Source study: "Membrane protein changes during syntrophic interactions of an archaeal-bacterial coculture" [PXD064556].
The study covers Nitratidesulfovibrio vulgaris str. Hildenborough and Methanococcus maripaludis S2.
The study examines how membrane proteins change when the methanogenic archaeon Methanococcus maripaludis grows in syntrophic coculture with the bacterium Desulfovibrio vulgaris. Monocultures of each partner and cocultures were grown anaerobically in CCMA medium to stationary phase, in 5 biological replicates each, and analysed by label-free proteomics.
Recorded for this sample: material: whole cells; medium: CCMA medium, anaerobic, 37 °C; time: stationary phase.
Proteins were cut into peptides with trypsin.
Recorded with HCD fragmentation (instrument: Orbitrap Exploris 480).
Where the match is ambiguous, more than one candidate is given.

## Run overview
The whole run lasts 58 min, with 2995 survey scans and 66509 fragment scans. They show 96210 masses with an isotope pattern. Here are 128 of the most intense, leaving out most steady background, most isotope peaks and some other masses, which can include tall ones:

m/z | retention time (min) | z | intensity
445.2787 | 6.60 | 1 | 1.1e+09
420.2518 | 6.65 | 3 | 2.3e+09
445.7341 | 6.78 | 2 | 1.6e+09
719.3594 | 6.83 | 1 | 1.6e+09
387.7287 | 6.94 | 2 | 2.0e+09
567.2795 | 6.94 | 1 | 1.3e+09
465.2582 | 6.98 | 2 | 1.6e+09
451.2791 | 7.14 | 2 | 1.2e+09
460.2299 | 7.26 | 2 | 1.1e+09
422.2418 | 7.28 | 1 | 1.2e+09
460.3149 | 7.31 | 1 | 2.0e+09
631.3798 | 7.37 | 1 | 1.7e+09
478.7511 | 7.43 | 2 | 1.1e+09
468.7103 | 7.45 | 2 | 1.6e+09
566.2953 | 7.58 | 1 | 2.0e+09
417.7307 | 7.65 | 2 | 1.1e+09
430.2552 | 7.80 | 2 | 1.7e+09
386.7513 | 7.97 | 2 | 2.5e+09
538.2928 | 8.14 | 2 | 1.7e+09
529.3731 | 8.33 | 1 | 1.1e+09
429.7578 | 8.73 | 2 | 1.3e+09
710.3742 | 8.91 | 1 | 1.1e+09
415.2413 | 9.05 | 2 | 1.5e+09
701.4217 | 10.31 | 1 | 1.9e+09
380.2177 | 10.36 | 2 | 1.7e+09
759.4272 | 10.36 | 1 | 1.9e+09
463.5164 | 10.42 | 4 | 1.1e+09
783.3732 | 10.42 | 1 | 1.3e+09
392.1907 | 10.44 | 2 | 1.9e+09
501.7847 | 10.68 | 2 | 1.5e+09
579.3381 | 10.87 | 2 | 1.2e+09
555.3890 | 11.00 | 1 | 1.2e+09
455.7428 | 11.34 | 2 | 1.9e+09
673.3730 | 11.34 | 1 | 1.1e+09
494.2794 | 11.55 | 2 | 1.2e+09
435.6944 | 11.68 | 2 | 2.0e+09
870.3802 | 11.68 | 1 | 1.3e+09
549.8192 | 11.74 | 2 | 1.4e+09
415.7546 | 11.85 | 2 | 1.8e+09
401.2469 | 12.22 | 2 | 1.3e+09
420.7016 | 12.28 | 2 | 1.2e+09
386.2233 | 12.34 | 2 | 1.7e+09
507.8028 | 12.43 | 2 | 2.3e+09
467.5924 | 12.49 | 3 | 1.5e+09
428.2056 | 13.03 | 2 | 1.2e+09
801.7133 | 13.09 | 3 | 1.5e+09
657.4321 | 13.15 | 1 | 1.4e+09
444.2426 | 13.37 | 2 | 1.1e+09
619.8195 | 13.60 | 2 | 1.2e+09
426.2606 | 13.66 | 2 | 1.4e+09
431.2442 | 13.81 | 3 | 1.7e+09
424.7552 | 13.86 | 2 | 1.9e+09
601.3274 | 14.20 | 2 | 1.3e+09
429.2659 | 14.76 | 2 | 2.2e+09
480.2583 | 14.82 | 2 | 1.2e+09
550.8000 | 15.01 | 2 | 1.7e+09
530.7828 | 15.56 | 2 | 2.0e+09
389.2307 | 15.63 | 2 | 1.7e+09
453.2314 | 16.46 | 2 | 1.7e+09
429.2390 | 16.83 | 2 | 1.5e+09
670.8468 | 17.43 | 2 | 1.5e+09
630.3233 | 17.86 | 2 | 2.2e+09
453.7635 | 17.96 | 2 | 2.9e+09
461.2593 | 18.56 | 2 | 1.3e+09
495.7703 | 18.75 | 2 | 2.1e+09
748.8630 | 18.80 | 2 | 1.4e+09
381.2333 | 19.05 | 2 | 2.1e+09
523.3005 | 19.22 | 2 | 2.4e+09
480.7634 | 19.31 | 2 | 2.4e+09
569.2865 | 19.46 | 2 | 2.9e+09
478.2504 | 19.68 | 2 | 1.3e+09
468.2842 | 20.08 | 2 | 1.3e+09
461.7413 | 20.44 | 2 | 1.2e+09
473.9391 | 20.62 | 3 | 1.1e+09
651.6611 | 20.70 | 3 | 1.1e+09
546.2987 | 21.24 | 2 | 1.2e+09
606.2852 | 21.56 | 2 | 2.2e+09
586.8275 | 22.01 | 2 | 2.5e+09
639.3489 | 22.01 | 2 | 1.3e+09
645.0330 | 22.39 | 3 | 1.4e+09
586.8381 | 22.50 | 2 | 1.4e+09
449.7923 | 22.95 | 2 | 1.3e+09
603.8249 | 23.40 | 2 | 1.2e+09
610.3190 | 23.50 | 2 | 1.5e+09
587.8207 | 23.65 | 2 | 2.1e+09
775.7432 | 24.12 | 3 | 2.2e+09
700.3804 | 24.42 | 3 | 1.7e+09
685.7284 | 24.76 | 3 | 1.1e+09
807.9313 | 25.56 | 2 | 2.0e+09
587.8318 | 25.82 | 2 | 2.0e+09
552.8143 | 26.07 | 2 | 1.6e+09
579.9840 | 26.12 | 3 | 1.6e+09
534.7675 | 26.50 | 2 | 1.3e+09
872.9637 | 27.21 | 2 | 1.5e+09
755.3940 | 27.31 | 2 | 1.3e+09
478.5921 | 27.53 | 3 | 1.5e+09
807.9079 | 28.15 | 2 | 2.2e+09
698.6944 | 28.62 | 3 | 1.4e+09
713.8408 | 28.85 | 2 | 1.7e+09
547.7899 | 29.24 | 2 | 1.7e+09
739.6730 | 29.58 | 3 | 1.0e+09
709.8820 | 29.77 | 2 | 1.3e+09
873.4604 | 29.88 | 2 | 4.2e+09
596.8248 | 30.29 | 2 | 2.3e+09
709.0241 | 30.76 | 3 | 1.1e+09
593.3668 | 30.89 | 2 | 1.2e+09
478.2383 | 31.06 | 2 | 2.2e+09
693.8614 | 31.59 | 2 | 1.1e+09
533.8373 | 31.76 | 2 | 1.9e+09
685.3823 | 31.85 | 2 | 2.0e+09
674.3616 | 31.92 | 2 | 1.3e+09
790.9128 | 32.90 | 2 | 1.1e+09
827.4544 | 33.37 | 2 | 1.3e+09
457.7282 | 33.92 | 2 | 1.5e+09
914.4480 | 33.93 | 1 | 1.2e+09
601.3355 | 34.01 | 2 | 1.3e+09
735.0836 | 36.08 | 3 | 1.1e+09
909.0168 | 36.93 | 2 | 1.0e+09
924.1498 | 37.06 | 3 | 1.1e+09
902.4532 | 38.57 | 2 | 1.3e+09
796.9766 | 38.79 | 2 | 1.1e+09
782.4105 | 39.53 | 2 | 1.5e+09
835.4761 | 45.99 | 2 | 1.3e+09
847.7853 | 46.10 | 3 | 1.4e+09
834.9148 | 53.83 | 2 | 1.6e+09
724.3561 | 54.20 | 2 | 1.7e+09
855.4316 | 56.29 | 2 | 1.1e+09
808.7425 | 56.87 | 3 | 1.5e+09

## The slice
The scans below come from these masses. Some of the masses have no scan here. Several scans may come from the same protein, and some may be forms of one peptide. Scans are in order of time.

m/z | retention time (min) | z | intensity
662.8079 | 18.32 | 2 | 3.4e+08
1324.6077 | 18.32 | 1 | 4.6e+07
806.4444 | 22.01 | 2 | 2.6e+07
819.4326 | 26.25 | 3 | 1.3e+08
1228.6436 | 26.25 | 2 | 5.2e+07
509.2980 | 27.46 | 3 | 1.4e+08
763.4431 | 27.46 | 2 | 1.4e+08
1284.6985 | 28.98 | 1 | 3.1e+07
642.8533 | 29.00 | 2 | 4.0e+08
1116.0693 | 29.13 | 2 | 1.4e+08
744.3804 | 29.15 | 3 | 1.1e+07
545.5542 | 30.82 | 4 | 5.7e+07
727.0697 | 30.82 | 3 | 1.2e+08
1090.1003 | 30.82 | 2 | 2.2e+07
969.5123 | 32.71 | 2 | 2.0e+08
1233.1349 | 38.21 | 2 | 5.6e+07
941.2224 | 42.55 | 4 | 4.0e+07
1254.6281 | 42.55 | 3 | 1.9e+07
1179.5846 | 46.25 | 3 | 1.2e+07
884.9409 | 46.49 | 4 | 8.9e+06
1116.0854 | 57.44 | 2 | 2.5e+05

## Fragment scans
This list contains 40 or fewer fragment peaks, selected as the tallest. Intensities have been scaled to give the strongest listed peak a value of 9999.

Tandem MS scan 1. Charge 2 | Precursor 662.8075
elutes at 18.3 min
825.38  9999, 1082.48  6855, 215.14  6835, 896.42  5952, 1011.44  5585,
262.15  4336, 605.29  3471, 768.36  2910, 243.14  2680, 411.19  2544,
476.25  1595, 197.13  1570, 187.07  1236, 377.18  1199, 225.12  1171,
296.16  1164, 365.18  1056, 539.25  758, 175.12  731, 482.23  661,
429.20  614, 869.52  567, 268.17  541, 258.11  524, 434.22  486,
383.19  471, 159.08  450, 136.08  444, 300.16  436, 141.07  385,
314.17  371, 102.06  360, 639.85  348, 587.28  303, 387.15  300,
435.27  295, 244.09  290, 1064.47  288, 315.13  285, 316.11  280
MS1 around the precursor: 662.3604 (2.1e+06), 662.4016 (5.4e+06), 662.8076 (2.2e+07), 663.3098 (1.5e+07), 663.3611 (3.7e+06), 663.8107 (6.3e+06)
Assignments:
y1 +R: 175.12
y2 +S: 262.15
y3 +D: 377.18
y4 +V: 476.25
y5 +E: 605.29
y6 +Y: 768.36
y7 +G: 825.38
y8 +A: 896.42
y9 +D: 1011.44
y10 +A: 1082.48
b2 +EL: 243.14
b3 +A: 314.17
b4 +D: 429.20
y5-H2O: 587.28
y10-H2O: 1064.47
b2-H2O: 225.12
b3-H2O: 296.16
b4-H2O: 411.19
b5-H2O: 482.23
b6-H2O: 539.25
a1: 102.06
a2: 215.14
AD-CO internal: 159.08
AD internal: 187.07
DAG internal: 244.09
ADA internal: 258.11
LAD internal: 300.16
ADAG internal: 315.13
immonium Y: 136.08
Match: ELADAGYEVDSR, secure, 99%

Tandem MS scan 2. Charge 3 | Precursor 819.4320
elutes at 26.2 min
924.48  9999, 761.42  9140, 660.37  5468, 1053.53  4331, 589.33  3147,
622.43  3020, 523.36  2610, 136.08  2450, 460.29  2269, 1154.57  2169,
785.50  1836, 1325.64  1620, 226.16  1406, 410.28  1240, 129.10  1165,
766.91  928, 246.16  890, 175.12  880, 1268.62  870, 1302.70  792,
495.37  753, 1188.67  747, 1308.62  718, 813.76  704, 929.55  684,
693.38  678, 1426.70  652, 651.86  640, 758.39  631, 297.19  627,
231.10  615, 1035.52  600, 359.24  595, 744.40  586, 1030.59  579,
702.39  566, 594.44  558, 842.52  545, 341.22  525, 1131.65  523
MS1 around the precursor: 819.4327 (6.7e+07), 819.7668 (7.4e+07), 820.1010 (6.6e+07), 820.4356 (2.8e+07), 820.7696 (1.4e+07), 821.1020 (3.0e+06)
Assignments:
y1 +R: 175.12
y2 +A: 246.16
y3 +I: 359.24
y4 +T: 460.29
y5 +E: 589.33
y6 +A: 660.37
y7 +T: 761.42
y8 +Y: 924.48
y9 +E: 1053.53
y10 +T: 1154.57
y11 +N: 1268.62
y12 +G: 1325.64
y13 +T: 1426.70
b2 +PK: 226.16
b3 +A: 297.19
b4 +L: 410.28
b5 +I: 523.36
b6 +V: 622.43
b7 +Y: 785.50
b8 +G: 842.52
b9 +S: 929.55
b10 +T: 1030.59
b11 +T: 1131.65
b12 +G: 1188.67
b13 +N: 1302.70
b13²⁺: 651.86
b14²⁺ +T: 702.39
b15²⁺ +E: 766.91
y9-H2O: 1035.52
y12-NH3: 1308.62
b14-H2O²⁺: 693.38
b15-NH3²⁺: 758.39
a5: 495.37
a6: 594.44
precursor-NH3³⁺: 813.76
TE internal: 231.10
immonium Y: 136.08
Match: PKALIVYGSTTGNTEYTAETIAR, secure, 99%

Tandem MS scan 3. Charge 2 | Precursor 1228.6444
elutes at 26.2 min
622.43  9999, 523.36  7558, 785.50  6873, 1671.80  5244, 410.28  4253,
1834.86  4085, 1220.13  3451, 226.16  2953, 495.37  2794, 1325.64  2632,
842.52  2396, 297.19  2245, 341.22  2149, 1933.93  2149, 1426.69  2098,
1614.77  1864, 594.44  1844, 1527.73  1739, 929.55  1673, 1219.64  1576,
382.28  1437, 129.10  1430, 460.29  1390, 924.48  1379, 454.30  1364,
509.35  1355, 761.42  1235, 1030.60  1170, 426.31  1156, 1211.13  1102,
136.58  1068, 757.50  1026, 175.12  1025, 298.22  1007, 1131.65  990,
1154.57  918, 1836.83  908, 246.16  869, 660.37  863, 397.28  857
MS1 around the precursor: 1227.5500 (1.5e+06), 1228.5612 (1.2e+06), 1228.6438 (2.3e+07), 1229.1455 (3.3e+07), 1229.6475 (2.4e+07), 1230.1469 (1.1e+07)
The same neutral mass as scan 2, in a different charge state and at about the same time. Recurring here: that scan's y2, y4, y6, y7, y8, y10, y12 and y13.
Assignments:
y1 +R: 175.12
y2 +A: 246.16
y4 +TI: 460.29
y6 +AE: 660.37
y7 +T: 761.42
y8 +Y: 924.48
y10 +TE: 1154.57
y12 +GN: 1325.64
y13 +T: 1426.69
y14 +T: 1527.73
y15 +S: 1614.77
y16 +G: 1671.80
y17 +Y: 1834.86
y18 +V: 1933.93
b2 +PK: 226.16
b3 +A: 297.19
b4 +L: 410.28
b5 +I: 523.36
b6 +V: 622.43
b7 +Y: 785.50
b8 +G: 842.52
b9 +S: 929.55
b10 +T: 1030.60
b11 +T: 1131.65
a4: 382.28
a5: 495.37
a6: 594.44
a7: 757.50
precursor-H2O²⁺: 1219.64
precursor-NH3²⁺: 1220.13
ALI internal: 298.22
ALIV internal: 397.28
KALI internal: 426.31
Match: PKALIVYGSTTGNTEYTAETIAR, secure, 99%

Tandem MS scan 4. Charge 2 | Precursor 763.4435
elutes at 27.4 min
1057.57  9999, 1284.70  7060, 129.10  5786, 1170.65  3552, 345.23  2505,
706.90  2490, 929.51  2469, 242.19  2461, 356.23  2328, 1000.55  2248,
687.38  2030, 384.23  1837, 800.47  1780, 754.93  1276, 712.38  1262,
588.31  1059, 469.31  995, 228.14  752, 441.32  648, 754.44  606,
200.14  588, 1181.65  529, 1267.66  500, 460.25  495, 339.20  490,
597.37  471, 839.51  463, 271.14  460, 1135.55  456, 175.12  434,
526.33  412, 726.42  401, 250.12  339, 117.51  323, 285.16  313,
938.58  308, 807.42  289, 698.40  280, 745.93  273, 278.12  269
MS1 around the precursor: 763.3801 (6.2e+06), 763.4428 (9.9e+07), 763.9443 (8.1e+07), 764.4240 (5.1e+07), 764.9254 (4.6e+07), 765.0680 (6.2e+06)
Assignments:
y1 +R: 175.12
y3 +GL: 345.23
y4 +D: 460.25
y5 +Q: 588.31
y6 +V: 687.38
y7 +I: 800.47
y8 +E: 929.51
y9 +A: 1000.55
y10 +G: 1057.57
y11 +L: 1170.65
y12 +N: 1284.70
y13²⁺ +K: 706.90
b2 +LK: 242.19
b3 +N: 356.23
b4 +L: 469.31
b5 +G: 526.33
b6 +A: 597.37
b7 +E: 726.42
b8 +I: 839.51
b9 +V: 938.58
b11 +QD: 1181.65
y12-NH3: 1267.66
b3-NH3: 339.20
a4: 441.32
precursor-H2O²⁺: 754.44
precursor-NH3²⁺: 754.93
NL-CO internal: 200.14
NL internal: 228.14
NLG internal: 285.16
Match: LKNLGAEIVQDGLR, secure, 99%

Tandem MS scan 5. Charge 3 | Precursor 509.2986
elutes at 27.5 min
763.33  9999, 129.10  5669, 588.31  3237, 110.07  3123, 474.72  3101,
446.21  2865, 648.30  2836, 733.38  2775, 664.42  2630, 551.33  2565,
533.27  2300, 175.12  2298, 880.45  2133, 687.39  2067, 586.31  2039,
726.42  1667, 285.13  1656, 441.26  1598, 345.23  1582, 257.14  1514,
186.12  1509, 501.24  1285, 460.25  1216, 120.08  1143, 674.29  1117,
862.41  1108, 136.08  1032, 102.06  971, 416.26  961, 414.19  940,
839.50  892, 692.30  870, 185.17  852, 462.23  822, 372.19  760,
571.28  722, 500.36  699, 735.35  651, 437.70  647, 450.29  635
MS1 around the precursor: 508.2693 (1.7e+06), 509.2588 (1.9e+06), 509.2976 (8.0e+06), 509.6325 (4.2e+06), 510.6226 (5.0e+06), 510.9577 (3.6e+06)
The same neutral mass as scan 4, at another charge and at about the same time. Recurring here: scan 4's b7, b8, y1, y3, y4, y5 and y6.
Assignments:
y1 +R: 175.12
y3 +GL: 345.23
y4 +D: 460.25
y5 +Q: 588.31
y6 +V: 687.39
b7: 726.42
b8 +I: 839.50
y5-NH3: 571.28
immonium E: 102.06
Match: LKNLGAEIVQDGLR, probable, 90%
Apparently also in the isolation window: RDDFASAVLTFKR [z=3] - y3 450.29, y4 551.33, y5 664.42, b6 692.30, b8 862.41

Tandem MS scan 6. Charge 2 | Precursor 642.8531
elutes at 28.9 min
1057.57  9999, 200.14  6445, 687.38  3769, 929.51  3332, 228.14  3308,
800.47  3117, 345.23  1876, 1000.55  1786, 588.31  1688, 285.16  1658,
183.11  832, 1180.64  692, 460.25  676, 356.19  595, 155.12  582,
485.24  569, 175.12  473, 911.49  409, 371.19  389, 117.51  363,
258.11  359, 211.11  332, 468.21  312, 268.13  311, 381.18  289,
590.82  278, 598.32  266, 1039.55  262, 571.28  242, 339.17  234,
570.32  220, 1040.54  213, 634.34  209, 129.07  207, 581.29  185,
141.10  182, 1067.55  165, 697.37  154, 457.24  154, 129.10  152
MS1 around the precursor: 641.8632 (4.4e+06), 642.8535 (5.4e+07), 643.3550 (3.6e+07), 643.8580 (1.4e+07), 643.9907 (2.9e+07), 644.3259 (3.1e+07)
Compared with scan 4, the neutral mass is about 241.18 Da lighter. Recurring here: that scan's y3, y4, y5, y6, y7, y8, y9 and y10. Shifted by that mass: scan 4's b4 to 228.14 (b2 here), b5 to 285.16 (b3 here), b6 to 356.19 (b4 here), b7 to 485.24 (b5 here), b8 to 598.32 (b6 here).
Assignments:
y1 +R: 175.12
y3 +GL: 345.23
y4 +D: 460.25
y5 +Q: 588.31
y6 +V: 687.38
y7 +I: 800.47
y8 +E: 929.51
y9 +A: 1000.55
y10 +G: 1057.57
b2 +NL: 228.14
b3 +G: 285.16
b4 +A: 356.19
b5 +E: 485.24
b6 +I: 598.32
y5-NH3: 571.28
y8-H2O: 911.49
y10-H2O: 1039.55
y10-NH3: 1040.54
b2-NH3: 211.11
b3-NH3: 268.13
b4-NH3: 339.17
b5-NH3: 468.21
b6-NH3: 581.29
a2: 200.14
a5: 457.24
precursor-NH3²⁺: 634.34
GA internal: 129.07
GAE internal: 258.11
LGAE internal: 371.19
Match: NLGAEIVQDGLR, secure, 99%

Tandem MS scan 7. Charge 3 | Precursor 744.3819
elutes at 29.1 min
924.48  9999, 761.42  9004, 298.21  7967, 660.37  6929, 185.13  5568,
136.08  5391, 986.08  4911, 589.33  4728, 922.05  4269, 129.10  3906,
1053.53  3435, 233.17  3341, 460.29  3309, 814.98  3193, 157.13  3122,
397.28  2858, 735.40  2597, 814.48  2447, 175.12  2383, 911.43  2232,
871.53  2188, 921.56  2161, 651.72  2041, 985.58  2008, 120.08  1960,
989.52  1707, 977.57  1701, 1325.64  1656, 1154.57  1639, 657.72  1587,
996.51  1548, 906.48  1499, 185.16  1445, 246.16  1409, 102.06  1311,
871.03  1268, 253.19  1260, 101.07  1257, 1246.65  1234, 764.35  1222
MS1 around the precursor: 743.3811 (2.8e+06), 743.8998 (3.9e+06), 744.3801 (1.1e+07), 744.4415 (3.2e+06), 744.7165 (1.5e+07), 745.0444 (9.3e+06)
Against scan 2, this peptide measures about 225.15 Da lighter. Shared peaks include that scan's y4, y5, y6, y7, y8, y9, y10 and y12. Moved by the same mass: that scan's b4 to 185.13 (b2 here), b5 to 298.21 (b3 here), b6 to 397.28 (b4 here).
Assignments:
y1 +R: 175.12
y2 +A: 246.16
y4 +TI: 460.29
y5 +E: 589.33
y6 +A: 660.37
y7 +T: 761.42
y8 +Y: 924.48
y9 +E: 1053.53
y10 +T: 1154.57
y12 +GN: 1325.64
b2 +AL: 185.13
b3 +I: 298.21
b4 +V: 397.28
a2: 157.13
immonium E: 102.06
immonium Y: 136.08
Match: ALIVYGSTTGNTEYTAETIAR, secure, 99%

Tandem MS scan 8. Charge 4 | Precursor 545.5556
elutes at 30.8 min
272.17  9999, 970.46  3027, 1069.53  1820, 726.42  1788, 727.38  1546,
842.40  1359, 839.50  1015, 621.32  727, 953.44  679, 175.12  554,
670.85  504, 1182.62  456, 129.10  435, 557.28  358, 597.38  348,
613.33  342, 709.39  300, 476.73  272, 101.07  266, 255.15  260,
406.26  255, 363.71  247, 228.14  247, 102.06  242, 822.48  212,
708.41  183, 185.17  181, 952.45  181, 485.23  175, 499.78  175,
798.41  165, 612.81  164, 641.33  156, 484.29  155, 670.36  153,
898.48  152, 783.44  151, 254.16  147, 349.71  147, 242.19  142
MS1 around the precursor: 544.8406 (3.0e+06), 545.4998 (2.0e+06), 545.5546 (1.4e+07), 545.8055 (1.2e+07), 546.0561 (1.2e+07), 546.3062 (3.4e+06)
Compared with scan 5, the neutral mass is about 653.32 Da heavier. Recurring here: that scan's b7, b8 and y1.
Assignments:
y1 +R: 175.12
y2 +P: 272.17
y9²⁺: 499.78
y10²⁺ +D: 557.28
y11²⁺ +Q: 621.32
y12²⁺ +V: 670.85
b2 +LK: 242.19
b6: 597.38
b7 +E: 726.42
b7²⁺: 363.71
b8 +I: 839.50
y2-H2O: 254.16
y2-NH3: 255.15
y11-NH3²⁺: 612.81
b7-H2O: 708.41
b7-NH3: 709.39
b8-NH3: 822.48
NL internal: 228.14
immonium Q: 101.07
immonium E: 102.06
Match: LKNLGAEIVQDGLRIDGDPR, probable, 90%

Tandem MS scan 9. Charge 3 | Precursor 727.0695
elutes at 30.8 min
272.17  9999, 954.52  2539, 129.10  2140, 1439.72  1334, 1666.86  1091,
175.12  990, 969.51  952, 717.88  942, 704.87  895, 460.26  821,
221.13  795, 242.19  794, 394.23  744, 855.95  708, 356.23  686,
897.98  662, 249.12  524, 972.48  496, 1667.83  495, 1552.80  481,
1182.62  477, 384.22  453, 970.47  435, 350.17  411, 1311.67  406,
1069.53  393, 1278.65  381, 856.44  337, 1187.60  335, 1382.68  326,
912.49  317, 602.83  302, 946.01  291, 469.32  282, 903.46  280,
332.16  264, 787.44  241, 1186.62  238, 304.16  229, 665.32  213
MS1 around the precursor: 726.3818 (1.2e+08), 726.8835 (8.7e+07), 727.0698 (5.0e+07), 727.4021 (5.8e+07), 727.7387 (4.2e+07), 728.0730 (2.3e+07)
The same neutral mass as scan 8, in a different charge state and at about the same time. Recurring here: that scan's b2, y1 and y2.
Assignments:
y1 +R: 175.12
y2 +P: 272.17
y16²⁺: 855.95
y17²⁺ +L: 912.49
y18²⁺ +N: 969.51
b2 +LK: 242.19
b3 +N: 356.23
b4 +L: 469.32
b18²⁺: 954.52
b18-NH3²⁺: 946.01
Match: LKNLGAEIVQDGLRIDGDPR, probable, 90%
Apparently also in the isolation window: TFTLSDIVDRER [z=2] - b2 249.12, y2 304.16, b3 350.17, y3 460.26, b6 665.32, y6 787.44

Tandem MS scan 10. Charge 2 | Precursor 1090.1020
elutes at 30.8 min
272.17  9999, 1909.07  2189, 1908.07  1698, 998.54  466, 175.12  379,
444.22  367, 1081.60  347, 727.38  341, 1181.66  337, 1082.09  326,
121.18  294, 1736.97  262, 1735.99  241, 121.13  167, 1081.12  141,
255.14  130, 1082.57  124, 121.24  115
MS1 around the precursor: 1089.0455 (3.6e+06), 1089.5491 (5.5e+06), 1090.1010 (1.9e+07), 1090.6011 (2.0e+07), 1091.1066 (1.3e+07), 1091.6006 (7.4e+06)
Relative to scan 4, the neutral mass is about 653.32 Da heavier. Recurring here: scan 4's b11 and y1. Moved by the same mass: scan 4's y3 to 998.54 (y9 here).
Assignments:
y1 +R: 175.12
y2 +P: 272.17
y4 +GD: 444.22
y9: 998.54
b11: 1181.66
b16: 1735.99
y2-NH3: 255.14
Match: LKNLGAEIVQDGLRIDGDPR, probable, 90%

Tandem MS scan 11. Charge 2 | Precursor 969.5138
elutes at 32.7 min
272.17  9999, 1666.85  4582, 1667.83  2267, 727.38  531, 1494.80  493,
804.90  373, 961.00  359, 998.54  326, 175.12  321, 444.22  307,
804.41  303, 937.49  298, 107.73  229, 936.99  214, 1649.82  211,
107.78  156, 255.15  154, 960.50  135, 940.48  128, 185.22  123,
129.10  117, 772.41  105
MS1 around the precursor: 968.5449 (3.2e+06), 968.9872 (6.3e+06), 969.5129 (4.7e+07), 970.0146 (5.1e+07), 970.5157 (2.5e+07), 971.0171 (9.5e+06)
Relative to scan 10, the neutral mass is about 241.18 Da lighter. Shared peaks include that scan's y1, y2, y4 and y9. Shifted by that mass: that scan's b11 to 940.48 (b9 here), b16 to 1494.80 (b14 here).
Assignments:
y1 +R: 175.12
y2 +P: 272.17
y4 +GD: 444.22
y9: 998.54
b9: 940.48
b14: 1494.80
b16 +GD: 1666.85
y2-NH3: 255.15
b16-NH3: 1649.82
precursor-H2O²⁺: 960.50
precursor-NH3²⁺: 961.00
Match: NLGAEIVQDGLRIDGDPR, uncertain, 60%; alternatively something else, uncertain, 40%

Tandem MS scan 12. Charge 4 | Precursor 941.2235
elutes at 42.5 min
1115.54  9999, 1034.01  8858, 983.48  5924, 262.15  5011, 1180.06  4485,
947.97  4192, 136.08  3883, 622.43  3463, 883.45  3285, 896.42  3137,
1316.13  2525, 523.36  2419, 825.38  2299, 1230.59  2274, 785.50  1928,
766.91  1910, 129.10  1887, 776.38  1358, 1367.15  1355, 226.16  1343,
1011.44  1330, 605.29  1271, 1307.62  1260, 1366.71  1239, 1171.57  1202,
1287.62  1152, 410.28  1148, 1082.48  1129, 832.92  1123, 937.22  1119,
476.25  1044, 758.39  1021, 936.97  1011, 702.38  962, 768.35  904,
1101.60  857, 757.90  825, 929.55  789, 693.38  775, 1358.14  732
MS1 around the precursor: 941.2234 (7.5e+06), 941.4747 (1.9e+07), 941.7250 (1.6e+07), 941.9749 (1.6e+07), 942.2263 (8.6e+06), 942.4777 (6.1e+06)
Against scan 3, the neutral mass is about 1305.59 Da heavier. The peaks in common include scan 3's b2, b4, b5, b6, b7 and b9.
Assignments:
y2 +SR: 262.15
y4 +VD: 476.25
y5 +E: 605.29
y6 +Y: 768.35
y7 +G: 825.38
y8 +A: 896.42
y9 +D: 1011.44
y10 +A: 1082.48
y14²⁺: 776.38
y15²⁺ +I: 832.92
y16²⁺ +T: 883.45
y17²⁺ +E: 947.97
y18²⁺ +A: 983.48
y19²⁺ +T: 1034.01
y20²⁺ +Y: 1115.54
y21²⁺ +E: 1180.06
y22²⁺ +T: 1230.59
y23²⁺ +N: 1287.62
y24²⁺ +G: 1316.13
b2 +PK: 226.16
b4 +AL: 410.28
b5 +I: 523.36
b6 +V: 622.43
b7 +Y: 785.50
b9 +GS: 929.55
b14²⁺: 702.38
b15²⁺ +E: 766.91
y24-NH3²⁺: 1307.62
y25-NH3²⁺: 1358.14
b14-H2O²⁺: 693.38
b15-H2O²⁺: 757.90
b15-NH3²⁺: 758.39
precursor-NH3⁴⁺: 936.97
immonium Y: 136.08
precursor-NH3⁴⁺ isotope: 937.22
Match: PKALIVYGSTTGNTEYTAETIARELADAGYEVDSR, secure, 99%

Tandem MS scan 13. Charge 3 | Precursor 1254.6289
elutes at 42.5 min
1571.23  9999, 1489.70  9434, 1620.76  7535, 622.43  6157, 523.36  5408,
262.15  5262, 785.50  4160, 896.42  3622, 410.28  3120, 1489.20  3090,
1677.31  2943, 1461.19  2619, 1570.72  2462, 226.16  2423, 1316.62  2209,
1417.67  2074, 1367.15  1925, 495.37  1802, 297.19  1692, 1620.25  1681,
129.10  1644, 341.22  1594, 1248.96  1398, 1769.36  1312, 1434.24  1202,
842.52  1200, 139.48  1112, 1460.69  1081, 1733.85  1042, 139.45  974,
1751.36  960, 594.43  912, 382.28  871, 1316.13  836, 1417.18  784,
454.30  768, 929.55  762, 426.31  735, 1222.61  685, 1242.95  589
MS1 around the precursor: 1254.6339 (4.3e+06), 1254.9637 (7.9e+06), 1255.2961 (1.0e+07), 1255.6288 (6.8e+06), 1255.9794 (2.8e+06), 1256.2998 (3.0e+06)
The same neutral mass as scan 12, at another charge and at about the same time. The peaks in common include that scan's b4, b5, b6, b7, b9, y2, y8 and y24²⁺.
Assignments:
y2 +SR: 262.15
y8: 896.42
y24²⁺: 1316.13
y27²⁺ +STT: 1460.69
y28²⁺ +G: 1489.20
y29²⁺ +Y: 1570.72
y30²⁺ +V: 1620.25
b2 +PK: 226.16
b3 +A: 297.19
b4 +L: 410.28
b5 +I: 523.36
b6 +V: 622.43
b7 +Y: 785.50
b8 +G: 842.52
b9 +S: 929.55
a4: 382.28
a5: 495.37
a6: 594.43
precursor-NH3³⁺: 1248.96
KALI internal: 426.31
y24²⁺ isotope: 1316.62
y27²⁺ isotope: 1461.19
y28²⁺ isotope: 1489.70
Match: PKALIVYGSTTGNTEYTAETIARELADAGYEVDSR, probable, 90%

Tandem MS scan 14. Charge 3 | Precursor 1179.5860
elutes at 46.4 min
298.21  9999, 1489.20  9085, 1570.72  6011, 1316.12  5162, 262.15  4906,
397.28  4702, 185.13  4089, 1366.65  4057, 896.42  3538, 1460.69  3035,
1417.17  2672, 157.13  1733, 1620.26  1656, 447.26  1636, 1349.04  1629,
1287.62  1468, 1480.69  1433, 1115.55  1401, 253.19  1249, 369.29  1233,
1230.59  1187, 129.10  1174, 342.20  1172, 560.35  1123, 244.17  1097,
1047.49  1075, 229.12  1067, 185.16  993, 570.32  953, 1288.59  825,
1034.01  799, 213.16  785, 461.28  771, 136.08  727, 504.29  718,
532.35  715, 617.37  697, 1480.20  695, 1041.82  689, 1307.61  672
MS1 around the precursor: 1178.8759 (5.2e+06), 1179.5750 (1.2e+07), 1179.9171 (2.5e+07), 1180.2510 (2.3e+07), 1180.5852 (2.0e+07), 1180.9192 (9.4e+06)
Relative to scan 13, this peptide measures about 225.13 Da lighter. Recurring here: that scan's y2, y8, y24²⁺, y27²⁺, y28²⁺, y29²⁺ and y30²⁺.
Assignments:
y2 +SR: 262.15
y8: 896.42
y19²⁺: 1034.01
y20²⁺ +Y: 1115.55
y22²⁺ +TE: 1230.59
y23²⁺ +N: 1287.62
y24²⁺ +G: 1316.12
y25²⁺ +T: 1366.65
y26²⁺ +T: 1417.17
y27²⁺ +S: 1460.69
y28²⁺ +G: 1489.20
y29²⁺ +Y: 1570.72
y30²⁺ +V: 1620.26
b2 +AL: 185.13
b3 +I: 298.21
b4 +V: 397.28
b5 +Y: 560.35
b6 +G: 617.37
y24-NH3²⁺: 1307.61
y28-H2O²⁺: 1480.20
a2: 157.13
a4: 369.29
a5: 532.35
IV internal: 213.16
EV internal: 229.12
immonium Y: 136.08
y28-H2O²⁺ isotope: 1480.69
Match: ALIVYGSTTGNTEYTAETIARELADAGYEVDSR, probable, 90%

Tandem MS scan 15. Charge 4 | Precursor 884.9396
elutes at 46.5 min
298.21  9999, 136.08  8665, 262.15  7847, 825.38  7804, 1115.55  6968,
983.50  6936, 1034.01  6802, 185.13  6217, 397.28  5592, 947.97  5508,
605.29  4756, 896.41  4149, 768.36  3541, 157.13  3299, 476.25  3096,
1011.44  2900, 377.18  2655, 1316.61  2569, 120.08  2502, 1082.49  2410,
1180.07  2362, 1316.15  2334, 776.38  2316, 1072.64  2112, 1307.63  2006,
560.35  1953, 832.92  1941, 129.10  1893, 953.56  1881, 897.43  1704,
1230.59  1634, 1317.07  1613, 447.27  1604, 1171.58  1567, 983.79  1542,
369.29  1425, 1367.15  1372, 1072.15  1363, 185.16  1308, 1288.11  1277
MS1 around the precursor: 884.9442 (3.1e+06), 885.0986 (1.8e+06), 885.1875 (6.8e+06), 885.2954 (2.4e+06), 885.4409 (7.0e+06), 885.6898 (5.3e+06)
Same neutral mass as scan 14, in a different charge state and at about the same time. Shared peaks include scan 14's b3, b4, b5, y2, y8, y19²⁺, y20²⁺ and y22²⁺.
Assignments:
y2 +SR: 262.15
y3 +D: 377.18
y4 +V: 476.25
y5 +E: 605.29
y6 +Y: 768.36
y7 +G: 825.38
y8 +A: 896.41
y9 +D: 1011.44
y10 +A: 1082.49
y14²⁺: 776.38
y15²⁺ +I: 832.92
y17²⁺ +ET: 947.97
y19²⁺ +TA: 1034.01
y20²⁺ +Y: 1115.55
y21²⁺ +E: 1180.07
y22²⁺ +T: 1230.59
b2 +AL: 185.13
b3 +I: 298.21
b4 +V: 397.28
b5 +Y: 560.35
b22²⁺: 1171.58
a2: 157.13
a4: 369.29
immonium Y: 136.08
Match: ALIVYGSTTGNTEYTAETIARELADAGYEVDSR, secure, 99%

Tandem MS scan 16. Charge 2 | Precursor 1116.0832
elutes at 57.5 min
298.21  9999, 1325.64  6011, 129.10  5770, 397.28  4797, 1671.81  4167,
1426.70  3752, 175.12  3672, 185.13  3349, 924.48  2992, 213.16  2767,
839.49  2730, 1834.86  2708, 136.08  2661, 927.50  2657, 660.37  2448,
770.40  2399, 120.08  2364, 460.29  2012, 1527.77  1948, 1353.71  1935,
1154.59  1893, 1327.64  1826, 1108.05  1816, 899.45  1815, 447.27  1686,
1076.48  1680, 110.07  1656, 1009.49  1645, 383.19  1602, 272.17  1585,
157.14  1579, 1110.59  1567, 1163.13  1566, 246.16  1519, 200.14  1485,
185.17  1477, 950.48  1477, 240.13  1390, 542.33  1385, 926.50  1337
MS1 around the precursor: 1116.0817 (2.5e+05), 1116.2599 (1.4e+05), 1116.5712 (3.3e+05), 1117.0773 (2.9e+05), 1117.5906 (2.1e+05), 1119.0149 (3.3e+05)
Same neutral mass as scan 7, in a different charge state, but 28 min later. Shared peaks include scan 7's b3, b4, y1, y2, y4, y6, y8 and y12.
Assignments:
y1 +R: 175.12
y2 +A: 246.16
y4 +TI: 460.29
y6 +AE: 660.37
y8 +YT: 924.48
y12: 1325.64
y13 +T: 1426.70
y17: 1834.86
b2 +AL: 185.13
b3 +I: 298.21
b4 +V: 397.28
a2: 157.14
IV-CO internal: 185.17
IV internal: 213.16
immonium Y: 136.08
Match: ALIVYGSTTGNTEYTAETIAR, probable, 90%

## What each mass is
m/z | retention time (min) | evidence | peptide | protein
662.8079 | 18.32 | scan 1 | ELADAGYEVDSR | DVU_2680
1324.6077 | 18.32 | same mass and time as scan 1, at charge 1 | ELADAGYEVDSR | DVU_2680
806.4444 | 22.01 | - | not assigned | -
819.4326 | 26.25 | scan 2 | PKALIVYGSTTGNTEYTAETIAR | DVU_2680
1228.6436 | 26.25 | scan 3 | PKALIVYGSTTGNTEYTAETIAR | DVU_2680
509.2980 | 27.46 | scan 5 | LKNLGAEIVQDGLR | DVU_2680
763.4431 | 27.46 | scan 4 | LKNLGAEIVQDGLR | DVU_2680
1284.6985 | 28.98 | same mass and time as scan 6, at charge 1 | NLGAEIVQDGLR | DVU_2680
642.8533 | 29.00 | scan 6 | NLGAEIVQDGLR | DVU_2680
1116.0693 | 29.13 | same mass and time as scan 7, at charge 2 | ALIVYGSTTGNTEYTAETIAR | DVU_2680
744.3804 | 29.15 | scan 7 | ALIVYGSTTGNTEYTAETIAR | DVU_2680
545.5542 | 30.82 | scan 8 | LKNLGAEIVQDGLRIDGDPR | DVU_2680
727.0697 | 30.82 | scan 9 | LKNLGAEIVQDGLRIDGDPR | DVU_2680
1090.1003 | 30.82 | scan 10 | LKNLGAEIVQDGLRIDGDPR | DVU_2680
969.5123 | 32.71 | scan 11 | NLGAEIVQDGLRIDGDPR (uncertain) | DVU_2680, if the peptide is right
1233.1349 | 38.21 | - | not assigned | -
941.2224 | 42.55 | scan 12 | PKALIVYGSTTGNTEYTAETIARELADAGYEVDSR | DVU_2680
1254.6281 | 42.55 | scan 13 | PKALIVYGSTTGNTEYTAETIARELADAGYEVDSR | DVU_2680
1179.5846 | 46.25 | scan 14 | ALIVYGSTTGNTEYTAETIARELADAGYEVDSR | DVU_2680
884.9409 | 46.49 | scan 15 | ALIVYGSTTGNTEYTAETIARELADAGYEVDSR | DVU_2680
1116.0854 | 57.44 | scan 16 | ALIVYGSTTGNTEYTAETIAR | DVU_2680

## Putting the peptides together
- Scans 1, 2, 3, 4, 5, 6, 7, 8, 9, 10, 12, 13, 14, 15 and 16: 8 peptides of Flavodoxin (DVU_2680, P00323, Nitratidesulfovibrio vulgaris). These scans cover residues 2-36 and 112-131 of its 148 residues. Scan 11 may belong here too.